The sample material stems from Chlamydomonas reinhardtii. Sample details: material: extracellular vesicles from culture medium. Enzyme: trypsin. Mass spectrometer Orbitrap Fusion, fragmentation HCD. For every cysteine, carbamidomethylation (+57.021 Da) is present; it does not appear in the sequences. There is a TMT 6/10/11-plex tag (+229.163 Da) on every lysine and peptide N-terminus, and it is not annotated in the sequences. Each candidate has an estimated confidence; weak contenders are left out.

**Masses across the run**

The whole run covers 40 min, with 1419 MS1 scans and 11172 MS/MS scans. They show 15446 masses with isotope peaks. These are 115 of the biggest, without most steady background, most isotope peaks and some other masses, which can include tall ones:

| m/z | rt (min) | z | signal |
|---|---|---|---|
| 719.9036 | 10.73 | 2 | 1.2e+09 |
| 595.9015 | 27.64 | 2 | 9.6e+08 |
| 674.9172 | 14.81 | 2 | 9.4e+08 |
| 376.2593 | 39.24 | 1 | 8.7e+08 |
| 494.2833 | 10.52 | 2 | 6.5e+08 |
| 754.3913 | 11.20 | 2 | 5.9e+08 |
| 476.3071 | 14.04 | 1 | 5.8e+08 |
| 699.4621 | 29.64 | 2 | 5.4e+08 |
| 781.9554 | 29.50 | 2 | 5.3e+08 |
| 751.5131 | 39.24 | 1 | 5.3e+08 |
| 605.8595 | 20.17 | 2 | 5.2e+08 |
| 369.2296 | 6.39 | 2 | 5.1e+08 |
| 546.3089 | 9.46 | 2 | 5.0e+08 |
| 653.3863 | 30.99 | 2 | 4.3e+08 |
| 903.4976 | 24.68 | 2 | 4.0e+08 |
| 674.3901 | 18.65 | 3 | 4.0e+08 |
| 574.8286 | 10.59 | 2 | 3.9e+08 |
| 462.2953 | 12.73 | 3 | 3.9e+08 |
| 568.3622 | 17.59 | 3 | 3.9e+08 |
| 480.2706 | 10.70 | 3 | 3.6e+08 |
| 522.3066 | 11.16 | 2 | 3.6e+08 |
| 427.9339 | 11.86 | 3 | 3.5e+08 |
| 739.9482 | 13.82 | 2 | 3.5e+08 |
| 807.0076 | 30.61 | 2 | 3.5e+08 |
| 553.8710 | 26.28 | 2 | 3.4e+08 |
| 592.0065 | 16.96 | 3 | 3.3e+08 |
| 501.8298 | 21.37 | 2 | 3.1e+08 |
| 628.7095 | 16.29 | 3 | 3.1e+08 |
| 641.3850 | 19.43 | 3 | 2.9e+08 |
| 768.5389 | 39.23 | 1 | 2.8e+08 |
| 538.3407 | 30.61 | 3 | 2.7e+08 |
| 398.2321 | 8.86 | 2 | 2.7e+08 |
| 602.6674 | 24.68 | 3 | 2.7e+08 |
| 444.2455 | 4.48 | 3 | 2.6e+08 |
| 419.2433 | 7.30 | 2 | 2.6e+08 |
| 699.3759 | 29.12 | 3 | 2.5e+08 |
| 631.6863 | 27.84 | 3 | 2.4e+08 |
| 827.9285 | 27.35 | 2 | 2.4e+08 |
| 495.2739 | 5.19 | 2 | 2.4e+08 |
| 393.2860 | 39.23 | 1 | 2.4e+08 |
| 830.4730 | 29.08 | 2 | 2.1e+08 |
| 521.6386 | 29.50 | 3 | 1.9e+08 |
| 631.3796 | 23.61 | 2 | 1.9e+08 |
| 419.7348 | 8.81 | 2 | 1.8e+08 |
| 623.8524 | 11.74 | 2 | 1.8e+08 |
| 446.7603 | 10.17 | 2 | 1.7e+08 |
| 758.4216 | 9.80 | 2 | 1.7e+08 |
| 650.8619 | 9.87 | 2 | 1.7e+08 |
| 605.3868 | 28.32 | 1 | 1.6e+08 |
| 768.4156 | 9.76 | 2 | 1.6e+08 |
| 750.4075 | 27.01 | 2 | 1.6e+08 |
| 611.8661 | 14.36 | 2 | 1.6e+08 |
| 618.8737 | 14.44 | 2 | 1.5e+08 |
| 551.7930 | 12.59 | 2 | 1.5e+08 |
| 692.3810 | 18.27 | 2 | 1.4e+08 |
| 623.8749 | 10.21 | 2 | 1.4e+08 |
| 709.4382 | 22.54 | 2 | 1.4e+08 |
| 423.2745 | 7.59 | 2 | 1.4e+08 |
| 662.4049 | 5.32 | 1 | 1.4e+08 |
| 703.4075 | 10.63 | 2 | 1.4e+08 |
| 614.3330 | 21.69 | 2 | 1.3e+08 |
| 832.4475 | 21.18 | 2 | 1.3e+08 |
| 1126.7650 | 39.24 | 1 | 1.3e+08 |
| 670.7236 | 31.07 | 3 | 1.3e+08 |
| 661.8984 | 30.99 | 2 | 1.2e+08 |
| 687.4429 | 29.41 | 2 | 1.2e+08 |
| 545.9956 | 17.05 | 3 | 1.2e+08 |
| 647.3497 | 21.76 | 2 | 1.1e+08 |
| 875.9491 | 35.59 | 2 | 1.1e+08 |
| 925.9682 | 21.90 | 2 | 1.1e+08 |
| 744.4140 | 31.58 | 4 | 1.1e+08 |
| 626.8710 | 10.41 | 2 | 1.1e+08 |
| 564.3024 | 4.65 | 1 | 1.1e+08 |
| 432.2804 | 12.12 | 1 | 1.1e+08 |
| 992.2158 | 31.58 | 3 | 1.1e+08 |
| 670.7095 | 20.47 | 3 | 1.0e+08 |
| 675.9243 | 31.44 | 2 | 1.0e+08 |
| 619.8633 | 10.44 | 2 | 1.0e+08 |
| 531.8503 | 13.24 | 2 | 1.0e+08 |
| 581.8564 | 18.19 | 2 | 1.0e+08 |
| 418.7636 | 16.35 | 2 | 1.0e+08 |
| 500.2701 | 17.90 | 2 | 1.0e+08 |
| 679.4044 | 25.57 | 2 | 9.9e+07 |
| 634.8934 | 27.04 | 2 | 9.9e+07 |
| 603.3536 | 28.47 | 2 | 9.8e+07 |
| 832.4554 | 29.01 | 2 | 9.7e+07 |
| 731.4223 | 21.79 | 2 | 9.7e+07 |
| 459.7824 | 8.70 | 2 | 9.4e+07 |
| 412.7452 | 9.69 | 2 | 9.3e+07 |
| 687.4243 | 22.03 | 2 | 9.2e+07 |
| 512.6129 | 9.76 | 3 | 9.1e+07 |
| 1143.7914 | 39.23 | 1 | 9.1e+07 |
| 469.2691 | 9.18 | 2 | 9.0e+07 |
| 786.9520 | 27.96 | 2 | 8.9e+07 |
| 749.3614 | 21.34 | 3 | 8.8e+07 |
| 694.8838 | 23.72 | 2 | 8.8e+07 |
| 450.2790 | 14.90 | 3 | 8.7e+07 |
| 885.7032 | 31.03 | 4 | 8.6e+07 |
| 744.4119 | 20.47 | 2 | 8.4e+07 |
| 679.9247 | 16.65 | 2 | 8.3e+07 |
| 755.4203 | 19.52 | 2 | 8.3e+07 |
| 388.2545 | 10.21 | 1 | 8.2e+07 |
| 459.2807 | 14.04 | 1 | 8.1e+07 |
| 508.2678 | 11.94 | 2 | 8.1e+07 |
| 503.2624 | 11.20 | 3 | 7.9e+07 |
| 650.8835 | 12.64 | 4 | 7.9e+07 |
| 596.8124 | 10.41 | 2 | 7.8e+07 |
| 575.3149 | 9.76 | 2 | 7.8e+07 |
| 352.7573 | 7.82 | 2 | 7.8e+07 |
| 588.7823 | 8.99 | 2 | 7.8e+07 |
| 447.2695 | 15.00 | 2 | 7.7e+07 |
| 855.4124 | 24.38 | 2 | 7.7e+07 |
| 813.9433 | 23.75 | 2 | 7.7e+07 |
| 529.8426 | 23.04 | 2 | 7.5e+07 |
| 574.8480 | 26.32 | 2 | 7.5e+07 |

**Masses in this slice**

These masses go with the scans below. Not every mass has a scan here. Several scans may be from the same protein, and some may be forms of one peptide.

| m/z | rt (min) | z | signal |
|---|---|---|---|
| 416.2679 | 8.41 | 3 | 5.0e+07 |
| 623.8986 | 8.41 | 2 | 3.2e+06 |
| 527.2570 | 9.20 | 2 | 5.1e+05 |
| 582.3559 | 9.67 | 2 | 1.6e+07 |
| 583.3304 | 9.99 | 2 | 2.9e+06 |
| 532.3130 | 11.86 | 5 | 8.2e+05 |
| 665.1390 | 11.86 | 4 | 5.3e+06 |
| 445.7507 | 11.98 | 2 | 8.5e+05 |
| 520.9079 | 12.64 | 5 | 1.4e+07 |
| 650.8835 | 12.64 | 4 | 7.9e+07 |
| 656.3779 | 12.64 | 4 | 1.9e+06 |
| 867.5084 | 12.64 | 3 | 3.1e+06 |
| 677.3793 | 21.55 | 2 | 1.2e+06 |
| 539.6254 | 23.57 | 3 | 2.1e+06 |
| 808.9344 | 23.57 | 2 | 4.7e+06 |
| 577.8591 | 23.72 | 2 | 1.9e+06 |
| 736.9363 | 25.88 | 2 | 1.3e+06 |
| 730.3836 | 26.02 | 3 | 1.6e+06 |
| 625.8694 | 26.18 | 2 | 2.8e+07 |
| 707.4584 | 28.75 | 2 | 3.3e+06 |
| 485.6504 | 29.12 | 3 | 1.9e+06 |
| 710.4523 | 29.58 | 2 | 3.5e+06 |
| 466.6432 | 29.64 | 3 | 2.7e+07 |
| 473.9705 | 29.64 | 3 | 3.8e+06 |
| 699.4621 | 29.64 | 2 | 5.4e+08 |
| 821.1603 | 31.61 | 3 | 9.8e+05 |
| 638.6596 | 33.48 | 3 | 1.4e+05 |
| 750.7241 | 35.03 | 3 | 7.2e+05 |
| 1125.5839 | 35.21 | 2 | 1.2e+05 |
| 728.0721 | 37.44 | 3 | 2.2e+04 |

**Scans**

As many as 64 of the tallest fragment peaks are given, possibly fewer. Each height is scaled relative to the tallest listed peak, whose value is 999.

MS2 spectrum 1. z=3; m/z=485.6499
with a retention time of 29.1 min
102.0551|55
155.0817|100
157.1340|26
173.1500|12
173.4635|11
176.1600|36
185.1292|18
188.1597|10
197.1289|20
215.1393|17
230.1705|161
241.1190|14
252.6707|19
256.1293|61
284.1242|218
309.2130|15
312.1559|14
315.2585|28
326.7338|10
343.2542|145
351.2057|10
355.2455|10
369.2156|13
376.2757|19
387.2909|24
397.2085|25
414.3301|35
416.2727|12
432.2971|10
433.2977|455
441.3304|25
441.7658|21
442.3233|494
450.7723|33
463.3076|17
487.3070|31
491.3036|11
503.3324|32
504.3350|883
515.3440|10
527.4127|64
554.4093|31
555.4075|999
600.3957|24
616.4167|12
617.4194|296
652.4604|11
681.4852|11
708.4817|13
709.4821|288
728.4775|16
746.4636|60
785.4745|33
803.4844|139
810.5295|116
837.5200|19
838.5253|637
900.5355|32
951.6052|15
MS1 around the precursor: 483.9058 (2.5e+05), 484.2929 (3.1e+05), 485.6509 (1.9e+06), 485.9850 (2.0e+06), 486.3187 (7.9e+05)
Top hit: unidentified

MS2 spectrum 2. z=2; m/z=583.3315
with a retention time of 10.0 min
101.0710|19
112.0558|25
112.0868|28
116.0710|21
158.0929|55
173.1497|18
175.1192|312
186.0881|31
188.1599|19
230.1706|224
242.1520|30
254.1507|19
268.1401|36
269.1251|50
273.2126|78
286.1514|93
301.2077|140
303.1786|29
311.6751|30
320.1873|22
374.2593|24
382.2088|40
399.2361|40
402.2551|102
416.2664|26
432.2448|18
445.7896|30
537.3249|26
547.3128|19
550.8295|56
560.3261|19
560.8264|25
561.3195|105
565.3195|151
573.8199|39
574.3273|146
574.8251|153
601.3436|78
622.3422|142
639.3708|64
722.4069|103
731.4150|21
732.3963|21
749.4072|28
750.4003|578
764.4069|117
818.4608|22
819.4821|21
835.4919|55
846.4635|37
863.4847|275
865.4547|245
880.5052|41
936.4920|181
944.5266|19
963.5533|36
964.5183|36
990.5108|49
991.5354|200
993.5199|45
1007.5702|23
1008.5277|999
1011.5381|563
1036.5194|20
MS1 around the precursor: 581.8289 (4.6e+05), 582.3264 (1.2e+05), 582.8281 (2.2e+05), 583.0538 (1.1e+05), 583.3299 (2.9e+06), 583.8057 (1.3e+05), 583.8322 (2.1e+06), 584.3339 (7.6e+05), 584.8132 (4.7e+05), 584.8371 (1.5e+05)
Top hit: ATYGQLQR
Estimated confidence: 0.99
Also possible: n/a
Source protein: Protein kinase domain-containing protein (CHLRE_09g393650v5, A0A2K3DDD0)
Marked peaks:
175.1192  y1
303.1786  y2
416.2664  y3
601.3436  y5
764.4069  y6
865.4547  y7
301.2077  b1
402.2551  b2
565.3195  b3
622.3422  b4
750.4003  b5
863.4847  b6
991.5354  b7
158.0929  y1-NH3
286.1514  y2-NH3
399.2361  y3-NH3
547.3128  b3-H2O
732.3963  b5-H2O
846.4635  b6-NH3
273.2126  a1
374.2593  a2
537.3249  a3
722.4069  a5
835.4919  a6
963.5533  a7
574.3273  p-H2O++
186.0881  internal GQ
242.1520  internal QL
101.0710  immonium Q
112.0868  immonium R-NH3
230.1706  intact tag
574.8251  p-H2O++ isotope

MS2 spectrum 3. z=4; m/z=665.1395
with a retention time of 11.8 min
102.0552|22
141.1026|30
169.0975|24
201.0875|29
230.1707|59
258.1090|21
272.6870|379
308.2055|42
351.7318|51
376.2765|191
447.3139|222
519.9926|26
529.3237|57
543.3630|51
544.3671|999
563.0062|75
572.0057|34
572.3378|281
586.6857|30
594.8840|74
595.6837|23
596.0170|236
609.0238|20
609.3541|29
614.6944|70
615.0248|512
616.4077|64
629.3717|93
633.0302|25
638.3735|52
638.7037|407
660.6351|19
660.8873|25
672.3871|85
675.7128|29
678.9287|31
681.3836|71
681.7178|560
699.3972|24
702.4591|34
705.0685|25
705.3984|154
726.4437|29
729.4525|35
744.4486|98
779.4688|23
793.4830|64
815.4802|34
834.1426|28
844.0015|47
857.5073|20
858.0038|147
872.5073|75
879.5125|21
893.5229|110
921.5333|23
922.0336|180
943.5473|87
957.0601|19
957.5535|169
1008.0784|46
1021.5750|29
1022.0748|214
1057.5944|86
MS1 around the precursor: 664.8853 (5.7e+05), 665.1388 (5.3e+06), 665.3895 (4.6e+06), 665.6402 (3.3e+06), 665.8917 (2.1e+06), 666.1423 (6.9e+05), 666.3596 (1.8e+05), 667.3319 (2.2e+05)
Top hit: KDEKPATQEAGAEAPAK
Estimated confidence: 0.99
Also possible: n/a
Source protein: a variant or close relative of Histone H2B.3 (P54346)
Marked peaks:
376.2765  y1
447.3139  y2
544.3671  y3
272.6870  y3++
308.2055  y4++
744.4486  y5
815.4802  y6
872.5073  y7
943.5473  y8
702.4591  b2
351.7318  b2++
594.8840  b4++
678.9287  b6++
729.4525  b7++
793.4830  b8++
529.3237  b8+++
858.0038  b9++
572.3378  b9+++
893.5229  b10++
596.0170  b10+++
922.0336  b11++
615.0248  b11+++
957.5535  b12++
638.7037  b12+++
1022.0748  b13++
681.7178  b13+++
1057.5944  b14++
705.3984  b14+++
726.4437  y5-H2O
660.6351  p-H2O++++
660.8873  p-NH3++++
141.1026  internal PA-CO
169.0975  internal PA
201.0875  internal EA
258.1090  internal QE
102.0552  immonium E
230.1707  intact tag

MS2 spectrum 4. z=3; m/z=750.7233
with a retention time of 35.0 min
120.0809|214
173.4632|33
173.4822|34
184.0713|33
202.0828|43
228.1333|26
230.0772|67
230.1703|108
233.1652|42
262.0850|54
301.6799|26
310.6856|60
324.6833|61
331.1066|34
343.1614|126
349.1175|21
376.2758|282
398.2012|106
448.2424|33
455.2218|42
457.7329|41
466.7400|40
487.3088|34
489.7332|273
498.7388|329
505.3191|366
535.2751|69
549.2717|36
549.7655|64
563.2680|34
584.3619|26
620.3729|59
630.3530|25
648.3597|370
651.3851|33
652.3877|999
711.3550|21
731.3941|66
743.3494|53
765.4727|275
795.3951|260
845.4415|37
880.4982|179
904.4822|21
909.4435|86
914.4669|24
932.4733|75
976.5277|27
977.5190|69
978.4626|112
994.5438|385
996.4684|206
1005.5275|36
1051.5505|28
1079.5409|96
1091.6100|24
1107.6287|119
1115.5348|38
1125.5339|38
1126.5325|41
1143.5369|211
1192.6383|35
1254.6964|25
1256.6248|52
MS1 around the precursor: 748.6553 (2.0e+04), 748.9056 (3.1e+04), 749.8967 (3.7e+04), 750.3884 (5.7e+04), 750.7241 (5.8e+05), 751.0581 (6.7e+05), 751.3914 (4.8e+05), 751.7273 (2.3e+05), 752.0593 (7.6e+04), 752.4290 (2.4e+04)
Top hit: AM[+15.9949]SIM[+15.9949]NSFINDIFEK
Estimated confidence: 0.99
Also possible: n/a
Source protein: Histone H2B.3 (P54346) (or a close relative)
Marked peaks:
376.2758  y1
505.3191  y2
652.3877  y3
765.4727  y4
880.4982  y5
994.5438  y6
1107.6287  y7
1254.6964  y8
448.2424  b2
535.2751  b3
648.3597  b4
795.3951  b5
909.4435  b6
996.4684  b7
1143.5369  b8
1256.6248  b9
487.3088  y2-H2O
976.5277  y6-H2O
977.5190  y6-NH3
584.3619  b4-CH4SO
630.3530  b4-H2O
731.3941  b5-CH4SO
845.4415  b6-CH4SO
932.4733  b7-CH4SO
978.4626  b7-H2O
1079.5409  b8-CH4SO
1125.5339  b8-H2O
184.0713  internal NS-H2O
202.0828  internal NS
228.1333  internal IN
230.0772  internal ND
262.0850  internal M[+15.9949]N
331.1066  internal M[+15.9949]NS-H2O
343.1614  internal IND
349.1175  internal M[+15.9949]NS
120.0809  immonium F
230.1703  intact tag
1126.5325  b8-H2O isotope

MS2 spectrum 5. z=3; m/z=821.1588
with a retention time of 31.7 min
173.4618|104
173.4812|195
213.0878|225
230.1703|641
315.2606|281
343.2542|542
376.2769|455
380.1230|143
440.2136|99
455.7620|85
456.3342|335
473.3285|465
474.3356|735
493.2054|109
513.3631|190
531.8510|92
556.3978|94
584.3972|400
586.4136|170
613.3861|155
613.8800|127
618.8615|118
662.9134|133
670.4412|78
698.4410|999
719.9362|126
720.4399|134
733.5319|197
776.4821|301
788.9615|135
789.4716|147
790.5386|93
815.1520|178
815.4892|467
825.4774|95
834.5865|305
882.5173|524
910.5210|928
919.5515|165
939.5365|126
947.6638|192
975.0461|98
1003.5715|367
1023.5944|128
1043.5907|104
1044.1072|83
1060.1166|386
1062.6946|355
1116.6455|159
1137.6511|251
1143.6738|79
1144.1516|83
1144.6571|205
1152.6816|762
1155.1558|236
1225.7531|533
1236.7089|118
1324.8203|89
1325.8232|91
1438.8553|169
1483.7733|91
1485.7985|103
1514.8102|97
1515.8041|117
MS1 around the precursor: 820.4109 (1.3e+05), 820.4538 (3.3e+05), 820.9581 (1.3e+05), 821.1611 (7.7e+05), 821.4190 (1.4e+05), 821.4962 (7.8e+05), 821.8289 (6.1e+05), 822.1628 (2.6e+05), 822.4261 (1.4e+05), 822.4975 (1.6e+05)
Top hit: ILGANPDINVYDITKK
Estimated confidence: 0.99
Also possible: n/a
Source protein: Carboxypeptidase (CHLRE_06g279400v5, A8J1Y2)
Marked peaks:
376.2769  y1
733.5319  y2
834.5865  y3
947.6638  y4
474.3356  y4++
1062.6946  y5
531.8510  y5++
1225.7531  y6
613.3861  y6++
1324.8203  y7
662.9134  y7++
1438.8553  y8
719.9362  y8++
776.4821  y9++
882.5173  y11++
939.5365  y12++
975.0461  y13++
1003.5715  y14++
1060.1166  y15++
343.2542  b1
456.3342  b2
513.3631  b3
584.3972  b4
698.4410  b5
910.5210  b7
1023.5944  b8
1137.6511  b9
1236.7089  b10
1514.8102  b12
1043.5907  b15++
825.4774  y10-NH3++
315.2606  a1
556.3978  a4
670.4412  a5
815.1520  p-H2O+++
815.4892  p-NH3+++
213.0878  internal PD
440.2136  internal NPDI
230.1703  intact tag
720.4399  y8++ isotope
1325.8232  y7 isotope
1515.8041  b12 isotope

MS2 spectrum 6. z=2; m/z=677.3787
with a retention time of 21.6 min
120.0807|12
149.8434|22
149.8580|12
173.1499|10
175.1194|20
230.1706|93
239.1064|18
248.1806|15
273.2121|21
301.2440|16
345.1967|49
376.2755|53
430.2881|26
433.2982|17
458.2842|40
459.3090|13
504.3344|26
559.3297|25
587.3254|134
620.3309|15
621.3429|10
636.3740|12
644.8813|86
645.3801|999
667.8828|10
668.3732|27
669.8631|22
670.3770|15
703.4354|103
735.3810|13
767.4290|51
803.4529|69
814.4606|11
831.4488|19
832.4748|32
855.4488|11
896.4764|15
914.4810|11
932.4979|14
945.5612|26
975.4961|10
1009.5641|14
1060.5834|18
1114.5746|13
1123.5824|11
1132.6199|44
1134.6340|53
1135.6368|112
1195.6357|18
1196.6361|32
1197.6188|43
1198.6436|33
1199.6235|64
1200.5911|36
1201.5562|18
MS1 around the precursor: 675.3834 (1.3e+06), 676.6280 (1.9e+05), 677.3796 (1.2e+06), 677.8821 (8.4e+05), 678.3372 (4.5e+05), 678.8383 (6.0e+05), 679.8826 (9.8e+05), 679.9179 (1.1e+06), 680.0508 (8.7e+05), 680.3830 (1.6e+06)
Top hit: DIEPFM[+15.9949]K
Estimated confidence: 0.99
Also possible: n/a
Source protein: Uncharacterized protein (CHLRE_06g298350v5, A8IP37)
Marked peaks:
376.2755  y1
670.3770  y3
767.4290  y4
896.4764  y5
1009.5641  y6
345.1967  b1
458.2842  b2
587.3254  b3
831.4488  b5
703.4354  y4-CH4SO
832.4748  y5-CH4SO
945.5612  y6-CH4SO
914.4810  b6-CH4SO
430.2881  a2
559.3297  a3
803.4529  a5
645.3801  p-CH4SO++
668.3732  p-H2O++
120.0807  immonium F
230.1706  intact tag

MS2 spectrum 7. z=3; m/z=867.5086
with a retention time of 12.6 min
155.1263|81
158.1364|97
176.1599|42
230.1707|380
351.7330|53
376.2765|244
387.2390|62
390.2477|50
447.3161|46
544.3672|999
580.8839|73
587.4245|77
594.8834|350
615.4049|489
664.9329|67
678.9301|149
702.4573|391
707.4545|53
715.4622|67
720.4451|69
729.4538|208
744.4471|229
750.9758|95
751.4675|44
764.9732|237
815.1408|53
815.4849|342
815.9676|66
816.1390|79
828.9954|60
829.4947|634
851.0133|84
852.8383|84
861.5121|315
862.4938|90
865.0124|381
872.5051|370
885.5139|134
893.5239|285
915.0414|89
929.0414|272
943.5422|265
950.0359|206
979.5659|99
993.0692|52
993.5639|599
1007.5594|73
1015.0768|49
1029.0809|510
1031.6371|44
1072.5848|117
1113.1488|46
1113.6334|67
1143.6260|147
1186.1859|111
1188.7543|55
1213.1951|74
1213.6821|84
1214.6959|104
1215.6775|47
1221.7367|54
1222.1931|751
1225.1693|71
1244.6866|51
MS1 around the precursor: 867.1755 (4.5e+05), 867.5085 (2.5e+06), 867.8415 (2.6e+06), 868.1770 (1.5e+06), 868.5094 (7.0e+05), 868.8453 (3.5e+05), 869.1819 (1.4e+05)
Top hit: KDEKPATAEAGAEAPAK
Estimated confidence: 0.99
Also possible: n/a
Source protein: Histone H2B.3 (P54346)
Marked peaks:
376.2765  y1
447.3161  y2
544.3672  y3
615.4049  y4
744.4471  y5
815.4849  y6
872.5051  y7
943.5422  y8
1072.5848  y9
1143.6260  y10
885.5139  y14++
950.0359  y15++
1007.5594  y16++
587.4245  b1
702.4573  b2
351.7330  b2++
1188.7543  b4
594.8834  b4++
678.9301  b6++
729.4538  b7++
764.9732  b8++
829.4947  b9++
865.0124  b10++
893.5239  b11++
929.0414  b12++
993.5639  b13++
1029.0809  b14++
720.4451  b7-H2O++
861.5121  p-H2O+++
230.1707  intact tag

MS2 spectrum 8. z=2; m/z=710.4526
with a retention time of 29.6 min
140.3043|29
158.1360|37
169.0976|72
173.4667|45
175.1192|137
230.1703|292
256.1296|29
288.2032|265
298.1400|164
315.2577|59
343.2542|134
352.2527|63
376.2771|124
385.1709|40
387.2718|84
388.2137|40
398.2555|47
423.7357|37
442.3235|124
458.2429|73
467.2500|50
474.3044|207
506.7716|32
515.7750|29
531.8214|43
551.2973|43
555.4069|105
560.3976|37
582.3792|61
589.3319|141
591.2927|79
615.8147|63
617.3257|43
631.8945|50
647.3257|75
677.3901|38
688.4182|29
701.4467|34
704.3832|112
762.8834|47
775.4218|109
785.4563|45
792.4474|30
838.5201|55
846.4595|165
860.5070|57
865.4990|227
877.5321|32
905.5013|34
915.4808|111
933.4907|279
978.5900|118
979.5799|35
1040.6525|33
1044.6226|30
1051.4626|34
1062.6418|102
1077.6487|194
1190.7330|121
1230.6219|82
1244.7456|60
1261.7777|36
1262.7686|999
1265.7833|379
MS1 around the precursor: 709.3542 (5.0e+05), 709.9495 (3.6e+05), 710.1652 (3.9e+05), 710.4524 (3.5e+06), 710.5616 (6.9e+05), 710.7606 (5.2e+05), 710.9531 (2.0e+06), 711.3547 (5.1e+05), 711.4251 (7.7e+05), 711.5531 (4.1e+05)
Top hit: LVLPGELAK, carrying a sodium ion in place of a proton (+21.982 Da) at an undetermined site
Estimated confidence: 0.90
Also possible: n/a
Source protein: Histone H2B.3 (P54346) (or a close relative)
Marked peaks:
376.2771  y1
560.3976  y3
865.4990  y6
978.5900  y7
1077.6487  y8
343.2542  b1
442.3235  b2
555.4069  b3
860.5070  b6
1044.6226  b8
315.2577  a1
701.4467  p-H2O++
230.1703  intact tag

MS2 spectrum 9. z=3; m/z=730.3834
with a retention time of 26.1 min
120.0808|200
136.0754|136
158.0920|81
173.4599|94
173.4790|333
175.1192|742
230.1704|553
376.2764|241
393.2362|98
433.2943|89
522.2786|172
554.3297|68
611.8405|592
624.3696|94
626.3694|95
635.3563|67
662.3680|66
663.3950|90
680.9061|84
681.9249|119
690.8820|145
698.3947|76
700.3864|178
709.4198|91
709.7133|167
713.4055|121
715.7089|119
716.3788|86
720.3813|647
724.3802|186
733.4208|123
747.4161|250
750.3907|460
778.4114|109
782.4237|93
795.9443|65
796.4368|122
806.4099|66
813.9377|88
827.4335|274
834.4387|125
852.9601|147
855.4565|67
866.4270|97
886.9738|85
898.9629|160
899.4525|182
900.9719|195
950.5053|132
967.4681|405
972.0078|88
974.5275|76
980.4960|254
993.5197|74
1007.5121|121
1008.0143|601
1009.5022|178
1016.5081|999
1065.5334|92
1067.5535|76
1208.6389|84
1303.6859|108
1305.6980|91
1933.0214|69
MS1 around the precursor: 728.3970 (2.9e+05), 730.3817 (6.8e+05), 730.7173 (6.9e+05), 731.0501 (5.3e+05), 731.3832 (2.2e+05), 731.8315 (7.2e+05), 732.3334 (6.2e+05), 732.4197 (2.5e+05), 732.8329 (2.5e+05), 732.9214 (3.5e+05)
Top hit: YELDKDTGLCFVDR
Estimated confidence: 0.99
Also possible: n/a
Source protein: Soluble inorganic pyrophosphatase 2 (ppa2, Q949J1)
Marked peaks:
175.1192  y1
866.4270  y7
967.4681  y8
720.3813  y10++
834.4387  y12++
898.9629  y13++
393.2362  b1
522.2786  b2
635.3563  b3
750.3907  b4
554.3297  b5++
611.8405  b6++
662.3680  b7++
690.8820  b8++
747.4161  b9++
827.4335  b10++
900.9719  b11++
950.5053  b12++
1008.0143  b13++
158.0920  y1-NH3
1305.6980  b7-H2O
724.3802  p-H2O+++
120.0808  immonium F
136.0754  immonium Y
230.1704  intact tag

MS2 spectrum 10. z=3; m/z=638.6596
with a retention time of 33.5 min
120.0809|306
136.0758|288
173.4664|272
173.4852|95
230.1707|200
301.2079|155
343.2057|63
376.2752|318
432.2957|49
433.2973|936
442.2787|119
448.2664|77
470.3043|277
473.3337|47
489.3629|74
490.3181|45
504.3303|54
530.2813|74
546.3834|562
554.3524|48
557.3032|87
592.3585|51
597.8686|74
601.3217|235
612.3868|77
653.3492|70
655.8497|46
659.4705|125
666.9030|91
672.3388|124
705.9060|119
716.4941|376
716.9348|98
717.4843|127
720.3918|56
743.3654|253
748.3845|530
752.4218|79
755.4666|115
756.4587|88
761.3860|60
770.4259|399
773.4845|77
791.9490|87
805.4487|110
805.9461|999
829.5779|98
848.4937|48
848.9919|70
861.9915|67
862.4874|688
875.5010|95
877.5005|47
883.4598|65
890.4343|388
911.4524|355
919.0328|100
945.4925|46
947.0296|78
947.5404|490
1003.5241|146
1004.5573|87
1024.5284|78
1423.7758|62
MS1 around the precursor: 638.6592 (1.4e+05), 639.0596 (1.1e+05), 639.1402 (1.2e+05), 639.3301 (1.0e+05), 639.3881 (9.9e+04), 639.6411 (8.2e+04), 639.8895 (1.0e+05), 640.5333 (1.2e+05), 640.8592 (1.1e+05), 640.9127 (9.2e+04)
Top hit: ADNAFYIFADDVAPR
Estimated confidence: 0.99
Also possible: n/a
Source protein: Splicing factor 3B subunit 3 (CHLRE_08g372800v5, A0A2K3DHC5)
Marked peaks:
343.2057  y3
442.2787  y4
557.3032  y5
672.3388  y6
743.3654  y7
890.4343  y8
1003.5241  y9
301.2079  b1
530.2813  b3
601.3217  b4
748.3845  b5
911.4524  b6
1024.5284  b7
720.3918  a5
120.0809  immonium F
136.0758  immonium Y
230.1707  intact tag

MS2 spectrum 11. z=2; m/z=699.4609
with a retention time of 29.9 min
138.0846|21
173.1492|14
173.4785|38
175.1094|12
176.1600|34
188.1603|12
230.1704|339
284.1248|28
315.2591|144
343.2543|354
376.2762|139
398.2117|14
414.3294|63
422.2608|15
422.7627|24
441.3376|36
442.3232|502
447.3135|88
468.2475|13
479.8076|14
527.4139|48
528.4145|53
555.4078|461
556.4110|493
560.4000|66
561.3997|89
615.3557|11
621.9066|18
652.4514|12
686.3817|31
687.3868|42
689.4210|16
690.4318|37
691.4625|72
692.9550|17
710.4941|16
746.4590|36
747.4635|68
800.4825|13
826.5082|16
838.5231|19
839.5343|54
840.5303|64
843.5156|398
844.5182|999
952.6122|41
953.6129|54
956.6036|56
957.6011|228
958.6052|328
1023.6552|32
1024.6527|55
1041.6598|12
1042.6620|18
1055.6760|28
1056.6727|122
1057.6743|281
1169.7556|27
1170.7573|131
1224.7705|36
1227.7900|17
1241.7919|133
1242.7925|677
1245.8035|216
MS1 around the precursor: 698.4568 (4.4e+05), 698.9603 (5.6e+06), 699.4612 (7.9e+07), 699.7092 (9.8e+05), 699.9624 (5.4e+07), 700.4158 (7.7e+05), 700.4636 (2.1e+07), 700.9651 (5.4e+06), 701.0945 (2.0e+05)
Relative to scan 8, the neutral mass is about 21.98 Da lighter. Shared peaks include that scan's b1, b2, b3, y1 and y3. Shifted by that mass: that scan's b6 to 838.5231, y6 to 843.5156, y7 to 956.6036, y8 to 1055.6760.
Top hit: LVLPGELAK
Estimated confidence: 0.99
Also possible: n/a
Source protein: Histone H2B.3 (P54346) (or a close relative)
Marked peaks:
376.2762  y1
447.3135  y2
560.4000  y3
746.4590  y5
843.5156  y6
422.2608  y6++
956.6036  y7
1055.6760  y8
343.2543  b1
442.3232  b2
555.4078  b3
838.5231  b6
315.2591  a1
414.3294  a2
527.4139  a3
284.1248  internal PGE
468.2475  internal PGELA
230.1704  intact tag

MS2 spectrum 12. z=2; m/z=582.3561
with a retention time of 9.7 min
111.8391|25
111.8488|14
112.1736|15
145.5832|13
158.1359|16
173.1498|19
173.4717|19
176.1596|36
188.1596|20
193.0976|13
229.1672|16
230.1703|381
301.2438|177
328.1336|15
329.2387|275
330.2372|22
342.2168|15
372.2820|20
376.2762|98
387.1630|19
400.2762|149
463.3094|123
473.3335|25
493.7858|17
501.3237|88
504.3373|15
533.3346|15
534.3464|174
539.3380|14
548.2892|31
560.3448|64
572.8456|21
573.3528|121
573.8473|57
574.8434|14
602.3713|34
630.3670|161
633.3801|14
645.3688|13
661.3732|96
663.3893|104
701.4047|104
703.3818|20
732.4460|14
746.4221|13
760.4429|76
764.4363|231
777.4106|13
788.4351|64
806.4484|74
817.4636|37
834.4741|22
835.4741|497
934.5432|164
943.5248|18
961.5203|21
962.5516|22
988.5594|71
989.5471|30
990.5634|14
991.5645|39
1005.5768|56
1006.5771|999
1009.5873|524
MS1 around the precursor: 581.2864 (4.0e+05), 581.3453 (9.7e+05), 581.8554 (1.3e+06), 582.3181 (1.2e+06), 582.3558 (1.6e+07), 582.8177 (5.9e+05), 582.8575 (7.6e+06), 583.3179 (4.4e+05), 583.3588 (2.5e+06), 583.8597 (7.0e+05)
Top hit: VATEASK
Estimated confidence: 0.99
Also possible: n/a
Source protein: Histone H2B.3 (P54346) (or a close relative)
Marked peaks:
376.2762  y1
463.3094  y2
534.3464  y3
663.3893  y4
764.4363  y5
835.4741  y6
329.2387  b1
400.2762  b2
501.3237  b3
630.3670  b4
701.4047  b5
788.4351  b6
746.4221  y5-H2O
817.4636  y6-H2O
301.2438  a1
372.2820  a2
473.3335  a3
602.3713  a4
760.4429  a6
573.3528  p-H2O++
573.8473  p-NH3++
230.1703  intact tag

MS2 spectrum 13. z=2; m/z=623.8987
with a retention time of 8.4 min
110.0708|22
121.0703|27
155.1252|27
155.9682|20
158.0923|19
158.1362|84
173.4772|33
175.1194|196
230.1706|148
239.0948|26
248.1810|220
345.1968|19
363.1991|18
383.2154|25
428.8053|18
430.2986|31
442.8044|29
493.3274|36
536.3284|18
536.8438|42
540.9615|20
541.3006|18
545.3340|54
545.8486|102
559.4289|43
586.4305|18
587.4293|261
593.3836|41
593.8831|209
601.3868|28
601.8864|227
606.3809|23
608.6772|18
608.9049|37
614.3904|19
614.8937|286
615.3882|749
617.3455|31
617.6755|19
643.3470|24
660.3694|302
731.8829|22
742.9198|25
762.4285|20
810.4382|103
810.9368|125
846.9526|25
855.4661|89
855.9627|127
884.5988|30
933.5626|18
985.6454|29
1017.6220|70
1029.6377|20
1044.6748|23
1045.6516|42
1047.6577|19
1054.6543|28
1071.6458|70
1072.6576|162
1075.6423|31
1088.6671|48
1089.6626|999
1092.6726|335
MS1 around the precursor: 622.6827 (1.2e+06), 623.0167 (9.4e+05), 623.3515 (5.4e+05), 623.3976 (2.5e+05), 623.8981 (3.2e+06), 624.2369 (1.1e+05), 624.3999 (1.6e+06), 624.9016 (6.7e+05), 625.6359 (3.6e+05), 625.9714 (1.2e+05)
Top hit: KPTVTSR
Estimated confidence: 0.55
Also possible: n/a
Source protein: Histone H2B.3 (P54346) (or a close relative), if the peptide is right
Marked peaks:
175.1194  y1
363.1991  y3
660.3694  y6
587.4293  b1
884.5988  b4
442.8044  b4++
985.6454  b5
493.3274  b5++
536.8438  b6++
158.0923  y1-NH3
643.3470  y6-NH3
559.4289  a1
614.8937  p-H2O++
615.3882  p-NH3++
230.1706  intact tag

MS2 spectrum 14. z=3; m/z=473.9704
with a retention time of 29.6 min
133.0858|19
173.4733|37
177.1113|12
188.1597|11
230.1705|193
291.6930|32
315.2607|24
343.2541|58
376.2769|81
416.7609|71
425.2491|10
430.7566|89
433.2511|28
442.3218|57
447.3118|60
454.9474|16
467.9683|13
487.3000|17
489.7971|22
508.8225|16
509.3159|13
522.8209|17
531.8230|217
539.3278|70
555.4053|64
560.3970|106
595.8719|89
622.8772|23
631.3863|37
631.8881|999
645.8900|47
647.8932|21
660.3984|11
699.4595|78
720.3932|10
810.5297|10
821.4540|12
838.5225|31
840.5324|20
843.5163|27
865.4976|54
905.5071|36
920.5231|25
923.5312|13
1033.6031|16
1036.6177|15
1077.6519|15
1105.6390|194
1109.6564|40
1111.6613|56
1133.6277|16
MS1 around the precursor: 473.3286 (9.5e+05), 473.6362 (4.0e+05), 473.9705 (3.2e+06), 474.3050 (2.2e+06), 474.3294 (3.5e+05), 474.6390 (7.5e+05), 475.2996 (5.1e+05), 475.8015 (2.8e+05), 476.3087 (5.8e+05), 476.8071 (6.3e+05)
Same neutral mass as scan 8, at another charge and at about the same time. Shared peaks include scan 8's b1, b2, b3, y1, y3, y6 and y8.
Top hit: LVLPGELAK and a sodium ion in place of a proton (+21.982 Da), position not fixed by the fragments
Estimated confidence: 0.90
Also possible: n/a
Source protein: Histone H2B.3 (P54346) (or a close relative)
Marked peaks:
376.2769  y1
447.3118  y2
560.3970  y3
865.4976  y6
433.2511  y6++
489.7971  y7++
1077.6519  y8
539.3278  y8++
343.2541  b1
442.3218  b2
555.4053  b3
315.2607  a1
467.9683  p-H2O+++
230.1705  intact tag

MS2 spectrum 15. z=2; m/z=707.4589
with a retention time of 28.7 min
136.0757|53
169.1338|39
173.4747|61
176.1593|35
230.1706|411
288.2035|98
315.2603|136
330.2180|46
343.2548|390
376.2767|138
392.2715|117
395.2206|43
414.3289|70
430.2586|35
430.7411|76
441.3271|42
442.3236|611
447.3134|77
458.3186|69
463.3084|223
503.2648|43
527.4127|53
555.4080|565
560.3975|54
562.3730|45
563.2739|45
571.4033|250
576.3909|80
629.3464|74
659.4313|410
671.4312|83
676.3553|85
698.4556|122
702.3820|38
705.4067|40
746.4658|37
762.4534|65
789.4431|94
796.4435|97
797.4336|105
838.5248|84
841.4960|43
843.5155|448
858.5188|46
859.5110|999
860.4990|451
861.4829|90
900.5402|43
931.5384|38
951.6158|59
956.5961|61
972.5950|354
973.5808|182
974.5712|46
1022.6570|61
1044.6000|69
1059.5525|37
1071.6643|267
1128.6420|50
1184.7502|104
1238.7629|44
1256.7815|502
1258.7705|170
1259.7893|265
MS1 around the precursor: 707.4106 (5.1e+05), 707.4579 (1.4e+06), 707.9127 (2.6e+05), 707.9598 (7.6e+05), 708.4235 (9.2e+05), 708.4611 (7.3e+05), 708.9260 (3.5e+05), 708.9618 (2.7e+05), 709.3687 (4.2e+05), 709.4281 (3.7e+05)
Top hit: not identified

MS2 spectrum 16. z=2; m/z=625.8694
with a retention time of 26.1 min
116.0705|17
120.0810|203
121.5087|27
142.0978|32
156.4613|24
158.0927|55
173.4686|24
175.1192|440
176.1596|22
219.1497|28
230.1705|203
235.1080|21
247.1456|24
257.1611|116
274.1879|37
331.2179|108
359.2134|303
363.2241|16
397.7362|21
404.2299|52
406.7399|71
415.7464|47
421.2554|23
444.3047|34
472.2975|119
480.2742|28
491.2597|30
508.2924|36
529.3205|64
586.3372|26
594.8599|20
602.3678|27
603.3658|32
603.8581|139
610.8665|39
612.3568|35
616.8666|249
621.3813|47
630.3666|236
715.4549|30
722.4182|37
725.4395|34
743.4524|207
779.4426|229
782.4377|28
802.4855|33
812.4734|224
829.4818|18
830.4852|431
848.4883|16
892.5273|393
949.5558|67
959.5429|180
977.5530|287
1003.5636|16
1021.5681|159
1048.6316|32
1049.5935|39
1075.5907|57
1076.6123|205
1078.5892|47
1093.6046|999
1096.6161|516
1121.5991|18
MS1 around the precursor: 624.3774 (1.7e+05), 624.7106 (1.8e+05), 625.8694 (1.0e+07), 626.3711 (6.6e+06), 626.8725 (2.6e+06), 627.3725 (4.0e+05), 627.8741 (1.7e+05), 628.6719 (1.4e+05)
Top hit: ELGTLSFVR
Estimated confidence: 0.99
Also possible: n/a
Source protein: Carboxypeptidase (CHLRE_06g279400v5, A8J1Y2)
Marked peaks:
175.1192  y1
274.1879  y2
421.2554  y3
508.2924  y4
722.4182  y6
779.4426  y7
892.5273  y8
359.2134  b1
472.2975  b2
529.3205  b3
630.3666  b4
743.4524  b5
830.4852  b6
977.5530  b7
1076.6123  b8
158.0927  y1-NH3
257.1611  y2-NH3
404.2299  y3-NH3
491.2597  y4-NH3
603.3658  y5-H2O
612.3568  b4-H2O
725.4395  b5-H2O
812.4734  b6-H2O
959.5429  b7-H2O
331.2179  a1
444.3047  a2
602.3678  a4
715.4549  a5
802.4855  a6
949.5558  a7
1048.6316  a8
616.8666  p-H2O++
219.1497  internal FV-CO
235.1080  internal SF
247.1456  internal FV
120.0810  immonium F
230.1705  intact tag

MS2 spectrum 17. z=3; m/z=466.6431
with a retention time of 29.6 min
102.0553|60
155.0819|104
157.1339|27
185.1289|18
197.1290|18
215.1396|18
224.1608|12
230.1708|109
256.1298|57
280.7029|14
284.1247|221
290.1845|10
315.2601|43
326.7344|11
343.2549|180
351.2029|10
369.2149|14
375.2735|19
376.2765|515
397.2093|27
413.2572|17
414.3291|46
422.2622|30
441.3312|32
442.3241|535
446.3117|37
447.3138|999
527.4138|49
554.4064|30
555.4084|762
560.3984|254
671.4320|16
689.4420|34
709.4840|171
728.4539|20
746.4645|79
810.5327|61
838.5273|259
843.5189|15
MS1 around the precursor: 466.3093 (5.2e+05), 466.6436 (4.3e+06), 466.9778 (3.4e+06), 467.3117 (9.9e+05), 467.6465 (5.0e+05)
Same neutral mass as scan 11, in a different charge state and at about the same time. Shared peaks include that scan's b3, b6, y1, y2, y3, y5, y6 and y6++.
Top hit: LVLPGELAK
Estimated confidence: 0.99
Also possible: n/a
Source protein: Histone H2B.3 (P54346) (or a close relative)
Marked peaks:
376.2765  y1
447.3138  y2
224.1608  y2++
560.3984  y3
280.7029  y3++
689.4420  y4
746.4645  y5
843.5189  y6
422.2622  y6++
343.2549  b1
442.3241  b2
555.4084  b3
709.4840  b5
838.5273  b6
671.4320  y4-H2O
728.4539  y5-H2O
413.2572  y6-H2O++
315.2601  a1
414.3291  a2
527.4138  a3
810.5327  a6
155.0819  internal PG
157.1339  internal LA-CO
185.1289  internal LA
284.1247  internal PGE
397.2093  internal LPGE
102.0553  immonium E
230.1708  intact tag

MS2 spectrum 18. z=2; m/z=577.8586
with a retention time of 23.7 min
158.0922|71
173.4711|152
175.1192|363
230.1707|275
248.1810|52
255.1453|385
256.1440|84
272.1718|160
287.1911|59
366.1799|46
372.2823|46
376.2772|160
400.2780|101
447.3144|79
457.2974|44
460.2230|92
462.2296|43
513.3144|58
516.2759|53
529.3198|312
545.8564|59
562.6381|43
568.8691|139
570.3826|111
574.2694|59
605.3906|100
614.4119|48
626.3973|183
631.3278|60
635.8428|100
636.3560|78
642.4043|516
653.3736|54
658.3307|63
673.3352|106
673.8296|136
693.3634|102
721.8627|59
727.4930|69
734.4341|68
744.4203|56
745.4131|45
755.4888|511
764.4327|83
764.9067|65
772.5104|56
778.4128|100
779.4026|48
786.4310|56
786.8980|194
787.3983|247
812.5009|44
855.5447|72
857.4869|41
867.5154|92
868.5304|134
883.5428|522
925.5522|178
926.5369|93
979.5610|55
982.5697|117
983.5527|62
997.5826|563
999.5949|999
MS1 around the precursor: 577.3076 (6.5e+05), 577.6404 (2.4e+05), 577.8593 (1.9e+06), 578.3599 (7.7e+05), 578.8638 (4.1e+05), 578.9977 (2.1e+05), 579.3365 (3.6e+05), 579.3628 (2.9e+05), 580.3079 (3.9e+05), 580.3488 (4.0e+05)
Top hit: GLELLQPR
Estimated confidence: 0.99
Also possible: n/a
Source protein: Heterokaryon incompatibility domain-containing protein (CHLRE_08g358564v5, A0A2K3DGA6)
Marked peaks:
175.1192  y1
272.1718  y2
513.3144  y4
626.3973  y5
868.5304  y7
287.1911  b1
400.2780  b2
529.3198  b3
642.4043  b4
755.4888  b5
883.5428  b6
158.0922  y1-NH3
255.1453  y2-NH3
372.2823  a2
614.4119  a4
727.4930  a5
230.1707  intact tag

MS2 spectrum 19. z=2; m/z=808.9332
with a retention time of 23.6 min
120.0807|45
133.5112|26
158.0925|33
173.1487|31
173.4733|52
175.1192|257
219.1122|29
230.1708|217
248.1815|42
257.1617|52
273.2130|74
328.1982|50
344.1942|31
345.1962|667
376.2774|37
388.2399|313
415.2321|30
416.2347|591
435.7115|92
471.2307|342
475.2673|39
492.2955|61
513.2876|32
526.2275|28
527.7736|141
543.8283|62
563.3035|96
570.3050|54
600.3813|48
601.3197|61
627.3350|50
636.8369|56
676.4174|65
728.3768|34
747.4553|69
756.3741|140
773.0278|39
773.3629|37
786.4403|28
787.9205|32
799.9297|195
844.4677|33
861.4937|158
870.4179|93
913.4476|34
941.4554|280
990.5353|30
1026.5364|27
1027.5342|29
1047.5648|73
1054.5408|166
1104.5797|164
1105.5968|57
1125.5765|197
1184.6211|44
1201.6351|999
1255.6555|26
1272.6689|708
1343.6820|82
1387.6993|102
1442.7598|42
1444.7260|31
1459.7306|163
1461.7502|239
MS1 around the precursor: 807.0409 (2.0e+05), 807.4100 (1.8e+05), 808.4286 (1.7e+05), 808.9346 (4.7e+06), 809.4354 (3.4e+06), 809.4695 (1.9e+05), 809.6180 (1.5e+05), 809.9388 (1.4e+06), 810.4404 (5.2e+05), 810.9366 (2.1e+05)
Top hit: DAPGGENALAFAVR
Estimated confidence: 0.99
Also possible: n/a
Source protein: Uncharacterized protein (CHLRE_04g215250v5, A0A2K3DTS5)
Marked peaks:
175.1192  y1
492.2955  y4
676.4174  y6
747.4553  y7
861.4937  y8
990.5353  y9
1047.5648  y10
1104.5797  y11
1201.6351  y12
601.3197  y12++
1272.6689  y13
636.8369  y13++
345.1962  b1
416.2347  b2
513.2876  b3
570.3050  b4
627.3350  b5
756.3741  b6
870.4179  b7
941.4554  b8
1054.5408  b9
1125.5765  b10
1343.6820  b12
1442.7598  b13
158.0925  y1-NH3
257.1617  y2-NH3
328.1982  y3-NH3
475.2673  y4-NH3
844.4677  y8-NH3
1184.6211  y12-NH3
1255.6555  y13-NH3
388.2399  a2
728.3768  a6
799.9297  p-H2O++
219.1122  internal AF
526.2275  internal PGGENA
120.0807  immonium F
230.1708  intact tag

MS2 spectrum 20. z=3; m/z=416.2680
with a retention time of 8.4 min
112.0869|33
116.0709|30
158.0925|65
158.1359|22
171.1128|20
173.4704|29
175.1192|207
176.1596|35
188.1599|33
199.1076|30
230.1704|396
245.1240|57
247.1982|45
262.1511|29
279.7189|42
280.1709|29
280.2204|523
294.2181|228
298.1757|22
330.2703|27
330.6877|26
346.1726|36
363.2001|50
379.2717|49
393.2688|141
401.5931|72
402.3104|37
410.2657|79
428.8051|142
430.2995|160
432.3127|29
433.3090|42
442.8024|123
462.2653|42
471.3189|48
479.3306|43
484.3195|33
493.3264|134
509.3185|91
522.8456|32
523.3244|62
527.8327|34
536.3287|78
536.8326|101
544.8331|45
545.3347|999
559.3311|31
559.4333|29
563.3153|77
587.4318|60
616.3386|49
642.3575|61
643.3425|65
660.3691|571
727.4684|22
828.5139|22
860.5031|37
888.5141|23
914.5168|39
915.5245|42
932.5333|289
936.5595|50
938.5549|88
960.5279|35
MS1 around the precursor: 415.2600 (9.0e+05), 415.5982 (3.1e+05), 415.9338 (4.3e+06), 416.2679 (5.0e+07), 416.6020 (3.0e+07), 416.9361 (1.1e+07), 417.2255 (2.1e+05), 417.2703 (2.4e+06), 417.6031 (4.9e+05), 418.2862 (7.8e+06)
Top hit: KPTVTSR
Estimated confidence: 0.99
Also possible: n/a
Source protein: Histone H2B.3 (P54346) (or a close relative)
Marked peaks:
175.1192  y1
262.1511  y2
363.2001  y3
462.2653  y4
563.3153  y5
660.3691  y6
330.6877  y6++
587.4318  b1
294.2181  b1++
393.2688  b3++
442.8024  b4++
493.3264  b5++
158.0925  y1-NH3
245.1240  y2-NH3
346.1726  y3-NH3
642.3575  y6-H2O
643.3425  y6-NH3
484.3195  b5-H2O++
527.8327  b6-H2O++
559.4333  a1
410.2657  p-H2O+++
298.1757  internal PTV
112.0869  immonium R-NH3
230.1704  intact tag

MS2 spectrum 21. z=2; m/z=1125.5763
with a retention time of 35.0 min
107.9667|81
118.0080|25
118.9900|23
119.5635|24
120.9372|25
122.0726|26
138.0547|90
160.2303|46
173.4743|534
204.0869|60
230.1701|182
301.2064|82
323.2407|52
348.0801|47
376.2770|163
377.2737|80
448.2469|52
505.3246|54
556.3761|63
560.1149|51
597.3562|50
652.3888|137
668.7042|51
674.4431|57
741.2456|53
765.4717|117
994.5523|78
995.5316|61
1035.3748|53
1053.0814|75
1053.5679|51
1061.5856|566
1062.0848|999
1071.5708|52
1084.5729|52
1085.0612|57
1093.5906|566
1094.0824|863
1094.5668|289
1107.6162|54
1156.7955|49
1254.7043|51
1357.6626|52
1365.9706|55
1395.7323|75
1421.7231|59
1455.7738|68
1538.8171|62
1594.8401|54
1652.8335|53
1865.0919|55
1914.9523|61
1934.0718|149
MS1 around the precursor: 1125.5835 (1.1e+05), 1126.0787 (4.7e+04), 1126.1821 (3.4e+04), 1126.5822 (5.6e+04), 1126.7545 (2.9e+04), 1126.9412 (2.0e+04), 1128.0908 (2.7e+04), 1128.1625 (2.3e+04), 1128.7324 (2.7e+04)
Same neutral mass as scan 4, at another charge and at about the same time. Shared peaks include scan 4's b2, y1, y2, y3, y4, y6, y7 and y8.
Top hit: AM[+15.9949]SIM[+15.9949]NSFINDIFEK
Estimated confidence: 0.90
Also possible: n/a
Source protein: Histone H2B.3 (P54346) (or a close relative)
Marked peaks:
376.2770  y1
505.3246  y2
652.3888  y3
765.4717  y4
994.5523  y6
1107.6162  y7
1254.7043  y8
1455.7738  y10
301.2064  b1
448.2469  b2
1538.8171  y11-CH4SO
1093.5906  p-CH4SO++
230.1701  intact tag

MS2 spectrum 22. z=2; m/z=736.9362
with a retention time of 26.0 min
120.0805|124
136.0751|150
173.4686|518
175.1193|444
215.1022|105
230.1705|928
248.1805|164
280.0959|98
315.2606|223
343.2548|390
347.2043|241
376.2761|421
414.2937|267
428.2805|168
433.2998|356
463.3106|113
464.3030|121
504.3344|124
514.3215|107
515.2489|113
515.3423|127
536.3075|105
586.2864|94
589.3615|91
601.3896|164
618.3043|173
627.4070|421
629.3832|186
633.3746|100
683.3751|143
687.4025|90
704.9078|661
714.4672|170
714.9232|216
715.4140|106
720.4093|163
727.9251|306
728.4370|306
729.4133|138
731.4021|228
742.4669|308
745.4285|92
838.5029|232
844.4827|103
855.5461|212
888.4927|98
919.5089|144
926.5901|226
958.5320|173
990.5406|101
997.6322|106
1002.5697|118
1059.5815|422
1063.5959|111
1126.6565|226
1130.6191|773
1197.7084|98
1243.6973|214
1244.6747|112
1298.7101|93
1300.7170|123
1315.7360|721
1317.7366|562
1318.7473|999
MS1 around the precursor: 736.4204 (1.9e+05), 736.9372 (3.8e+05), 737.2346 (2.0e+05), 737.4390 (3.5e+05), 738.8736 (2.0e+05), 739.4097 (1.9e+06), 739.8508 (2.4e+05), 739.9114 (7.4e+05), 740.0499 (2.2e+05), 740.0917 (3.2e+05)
Top hit: LATNILAAEATR
Estimated confidence: 0.99
Also possible: n/a
Source protein: Uncharacterized protein (CHLRE_06g298350v5, A8IP37)
Marked peaks:
175.1193  y1
347.2043  y3
731.4021  y7
844.4827  y8
958.5320  y9
1059.5815  y10
1130.6191  y11
343.2548  b1
414.2937  b2
515.3423  b3
629.3832  b4
742.4669  b5
855.5461  b6
926.5901  b7
997.6322  b8
1197.7084  b10
315.2606  a1
601.3896  a4
714.4672  a5
727.9251  p-H2O++
230.1705  intact tag

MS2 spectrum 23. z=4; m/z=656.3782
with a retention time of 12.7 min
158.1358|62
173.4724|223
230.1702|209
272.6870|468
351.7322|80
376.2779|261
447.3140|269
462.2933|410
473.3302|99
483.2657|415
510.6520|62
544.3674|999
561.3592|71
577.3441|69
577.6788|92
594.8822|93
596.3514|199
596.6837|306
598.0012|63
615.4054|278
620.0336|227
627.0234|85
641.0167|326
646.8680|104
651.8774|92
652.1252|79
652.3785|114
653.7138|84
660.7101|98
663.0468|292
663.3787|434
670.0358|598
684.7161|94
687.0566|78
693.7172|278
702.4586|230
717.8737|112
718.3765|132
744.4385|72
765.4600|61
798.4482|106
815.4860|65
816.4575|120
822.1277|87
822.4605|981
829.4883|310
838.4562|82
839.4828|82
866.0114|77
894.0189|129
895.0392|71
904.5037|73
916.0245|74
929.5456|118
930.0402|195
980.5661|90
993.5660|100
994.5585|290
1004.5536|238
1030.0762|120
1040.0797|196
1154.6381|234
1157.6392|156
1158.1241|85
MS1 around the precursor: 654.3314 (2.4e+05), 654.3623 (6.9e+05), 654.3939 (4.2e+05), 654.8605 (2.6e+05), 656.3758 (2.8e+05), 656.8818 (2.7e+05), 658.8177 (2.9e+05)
Top hit: no confident match

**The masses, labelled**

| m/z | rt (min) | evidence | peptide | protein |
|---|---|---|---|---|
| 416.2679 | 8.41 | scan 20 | KPTVTSR | Histone H2B.3 (P54346) (or a close relative) |
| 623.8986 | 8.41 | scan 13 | KPTVTSR (uncertain) | Histone H2B.3 (P54346) (or a close relative), if the peptide is right |
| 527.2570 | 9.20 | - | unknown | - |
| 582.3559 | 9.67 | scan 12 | VATEASK | Histone H2B.3 (P54346) (or a close relative) |
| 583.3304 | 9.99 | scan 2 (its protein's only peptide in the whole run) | ATYGQLQR | Protein kinase domain-containing protein (A0A2K3DDD0) (rests on one peptide) |
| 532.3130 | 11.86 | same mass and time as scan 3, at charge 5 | KDEKPATQEAGAEAPAK | a variant or close relative of Histone H2B.3 (P54346) |
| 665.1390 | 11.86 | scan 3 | KDEKPATQEAGAEAPAK | a variant or close relative of Histone H2B.3 (P54346) |
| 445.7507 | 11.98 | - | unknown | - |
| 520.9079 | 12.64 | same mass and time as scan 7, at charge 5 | KDEKPATAEAGAEAPAK | Histone H2B.3 (P54346) |
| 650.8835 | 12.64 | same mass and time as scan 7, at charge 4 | KDEKPATAEAGAEAPAK | Histone H2B.3 (P54346) |
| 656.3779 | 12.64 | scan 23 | unknown | - |
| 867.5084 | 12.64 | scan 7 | KDEKPATAEAGAEAPAK | Histone H2B.3 (P54346) |
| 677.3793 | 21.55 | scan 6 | DIEPFM[+15.9949]K | Uncharacterized protein (A8IP37) |
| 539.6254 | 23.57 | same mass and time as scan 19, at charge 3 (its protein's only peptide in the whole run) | DAPGGENALAFAVR | Uncharacterized protein (A0A2K3DTS5) (rests on one peptide) |
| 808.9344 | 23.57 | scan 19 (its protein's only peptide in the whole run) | DAPGGENALAFAVR | Uncharacterized protein (A0A2K3DTS5) (rests on one peptide) |
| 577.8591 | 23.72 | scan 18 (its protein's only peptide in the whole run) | GLELLQPR | Heterokaryon incompatibility domain-containing protein (A0A2K3DGA6) (rests on one peptide) |
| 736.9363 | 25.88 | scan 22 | LATNILAAEATR | Uncharacterized protein (A8IP37) |
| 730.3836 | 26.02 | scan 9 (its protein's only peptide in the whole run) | YELDKDTGLCFVDR | ppa2 (rests on one peptide) |
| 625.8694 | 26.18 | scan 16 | ELGTLSFVR | Carboxypeptidase (A8J1Y2) |
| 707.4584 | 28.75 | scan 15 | unknown | - |
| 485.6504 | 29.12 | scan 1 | unknown | - |
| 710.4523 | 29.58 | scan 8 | LVLPGELAK, carrying a sodium ion in place of a proton (+21.982 Da) at an undetermined site | Histone H2B.3 (P54346) (or a close relative) |
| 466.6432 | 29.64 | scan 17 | LVLPGELAK | Histone H2B.3 (P54346) (or a close relative) |
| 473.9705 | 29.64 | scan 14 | LVLPGELAK + a sodium ion in place of a proton (+21.982 Da) (site open) | Histone H2B.3 (P54346) (or a close relative) |
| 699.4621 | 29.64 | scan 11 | LVLPGELAK | Histone H2B.3 (P54346) (or a close relative) |
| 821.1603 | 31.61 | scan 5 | ILGANPDINVYDITKK | Carboxypeptidase (A8J1Y2) |
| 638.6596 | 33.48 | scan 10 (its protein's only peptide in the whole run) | ADNAFYIFADDVAPR | Splicing factor 3B subunit 3 (A0A2K3DHC5) (rests on one peptide) |
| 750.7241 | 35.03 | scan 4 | AM[+15.9949]SIM[+15.9949]NSFINDIFEK | Histone H2B.3 (P54346) (or a close relative) |
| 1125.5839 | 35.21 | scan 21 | AM[+15.9949]SIM[+15.9949]NSFINDIFEK | Histone H2B.3 (P54346) (or a close relative) |
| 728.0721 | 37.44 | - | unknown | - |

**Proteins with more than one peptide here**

- Scans 3, 4, 7, 8, 11, 12, 14, 17, 20 and 21: 6 peptides of Histone H2B.3 (P54346) or of its close relatives. Scan 13 may belong here too.
- Scans 5 and 16: 2 peptides of Carboxypeptidase (CHLRE_06g279400v5, A8J1Y2). These scans cover residues 288-303 and 419-427 of its 571 residues.
- Scans 6 and 22: 2 peptides of Uncharacterized protein (CHLRE_06g298350v5, A8IP37). These scans cover residues 100-111 and 409-415 of its 425 residues.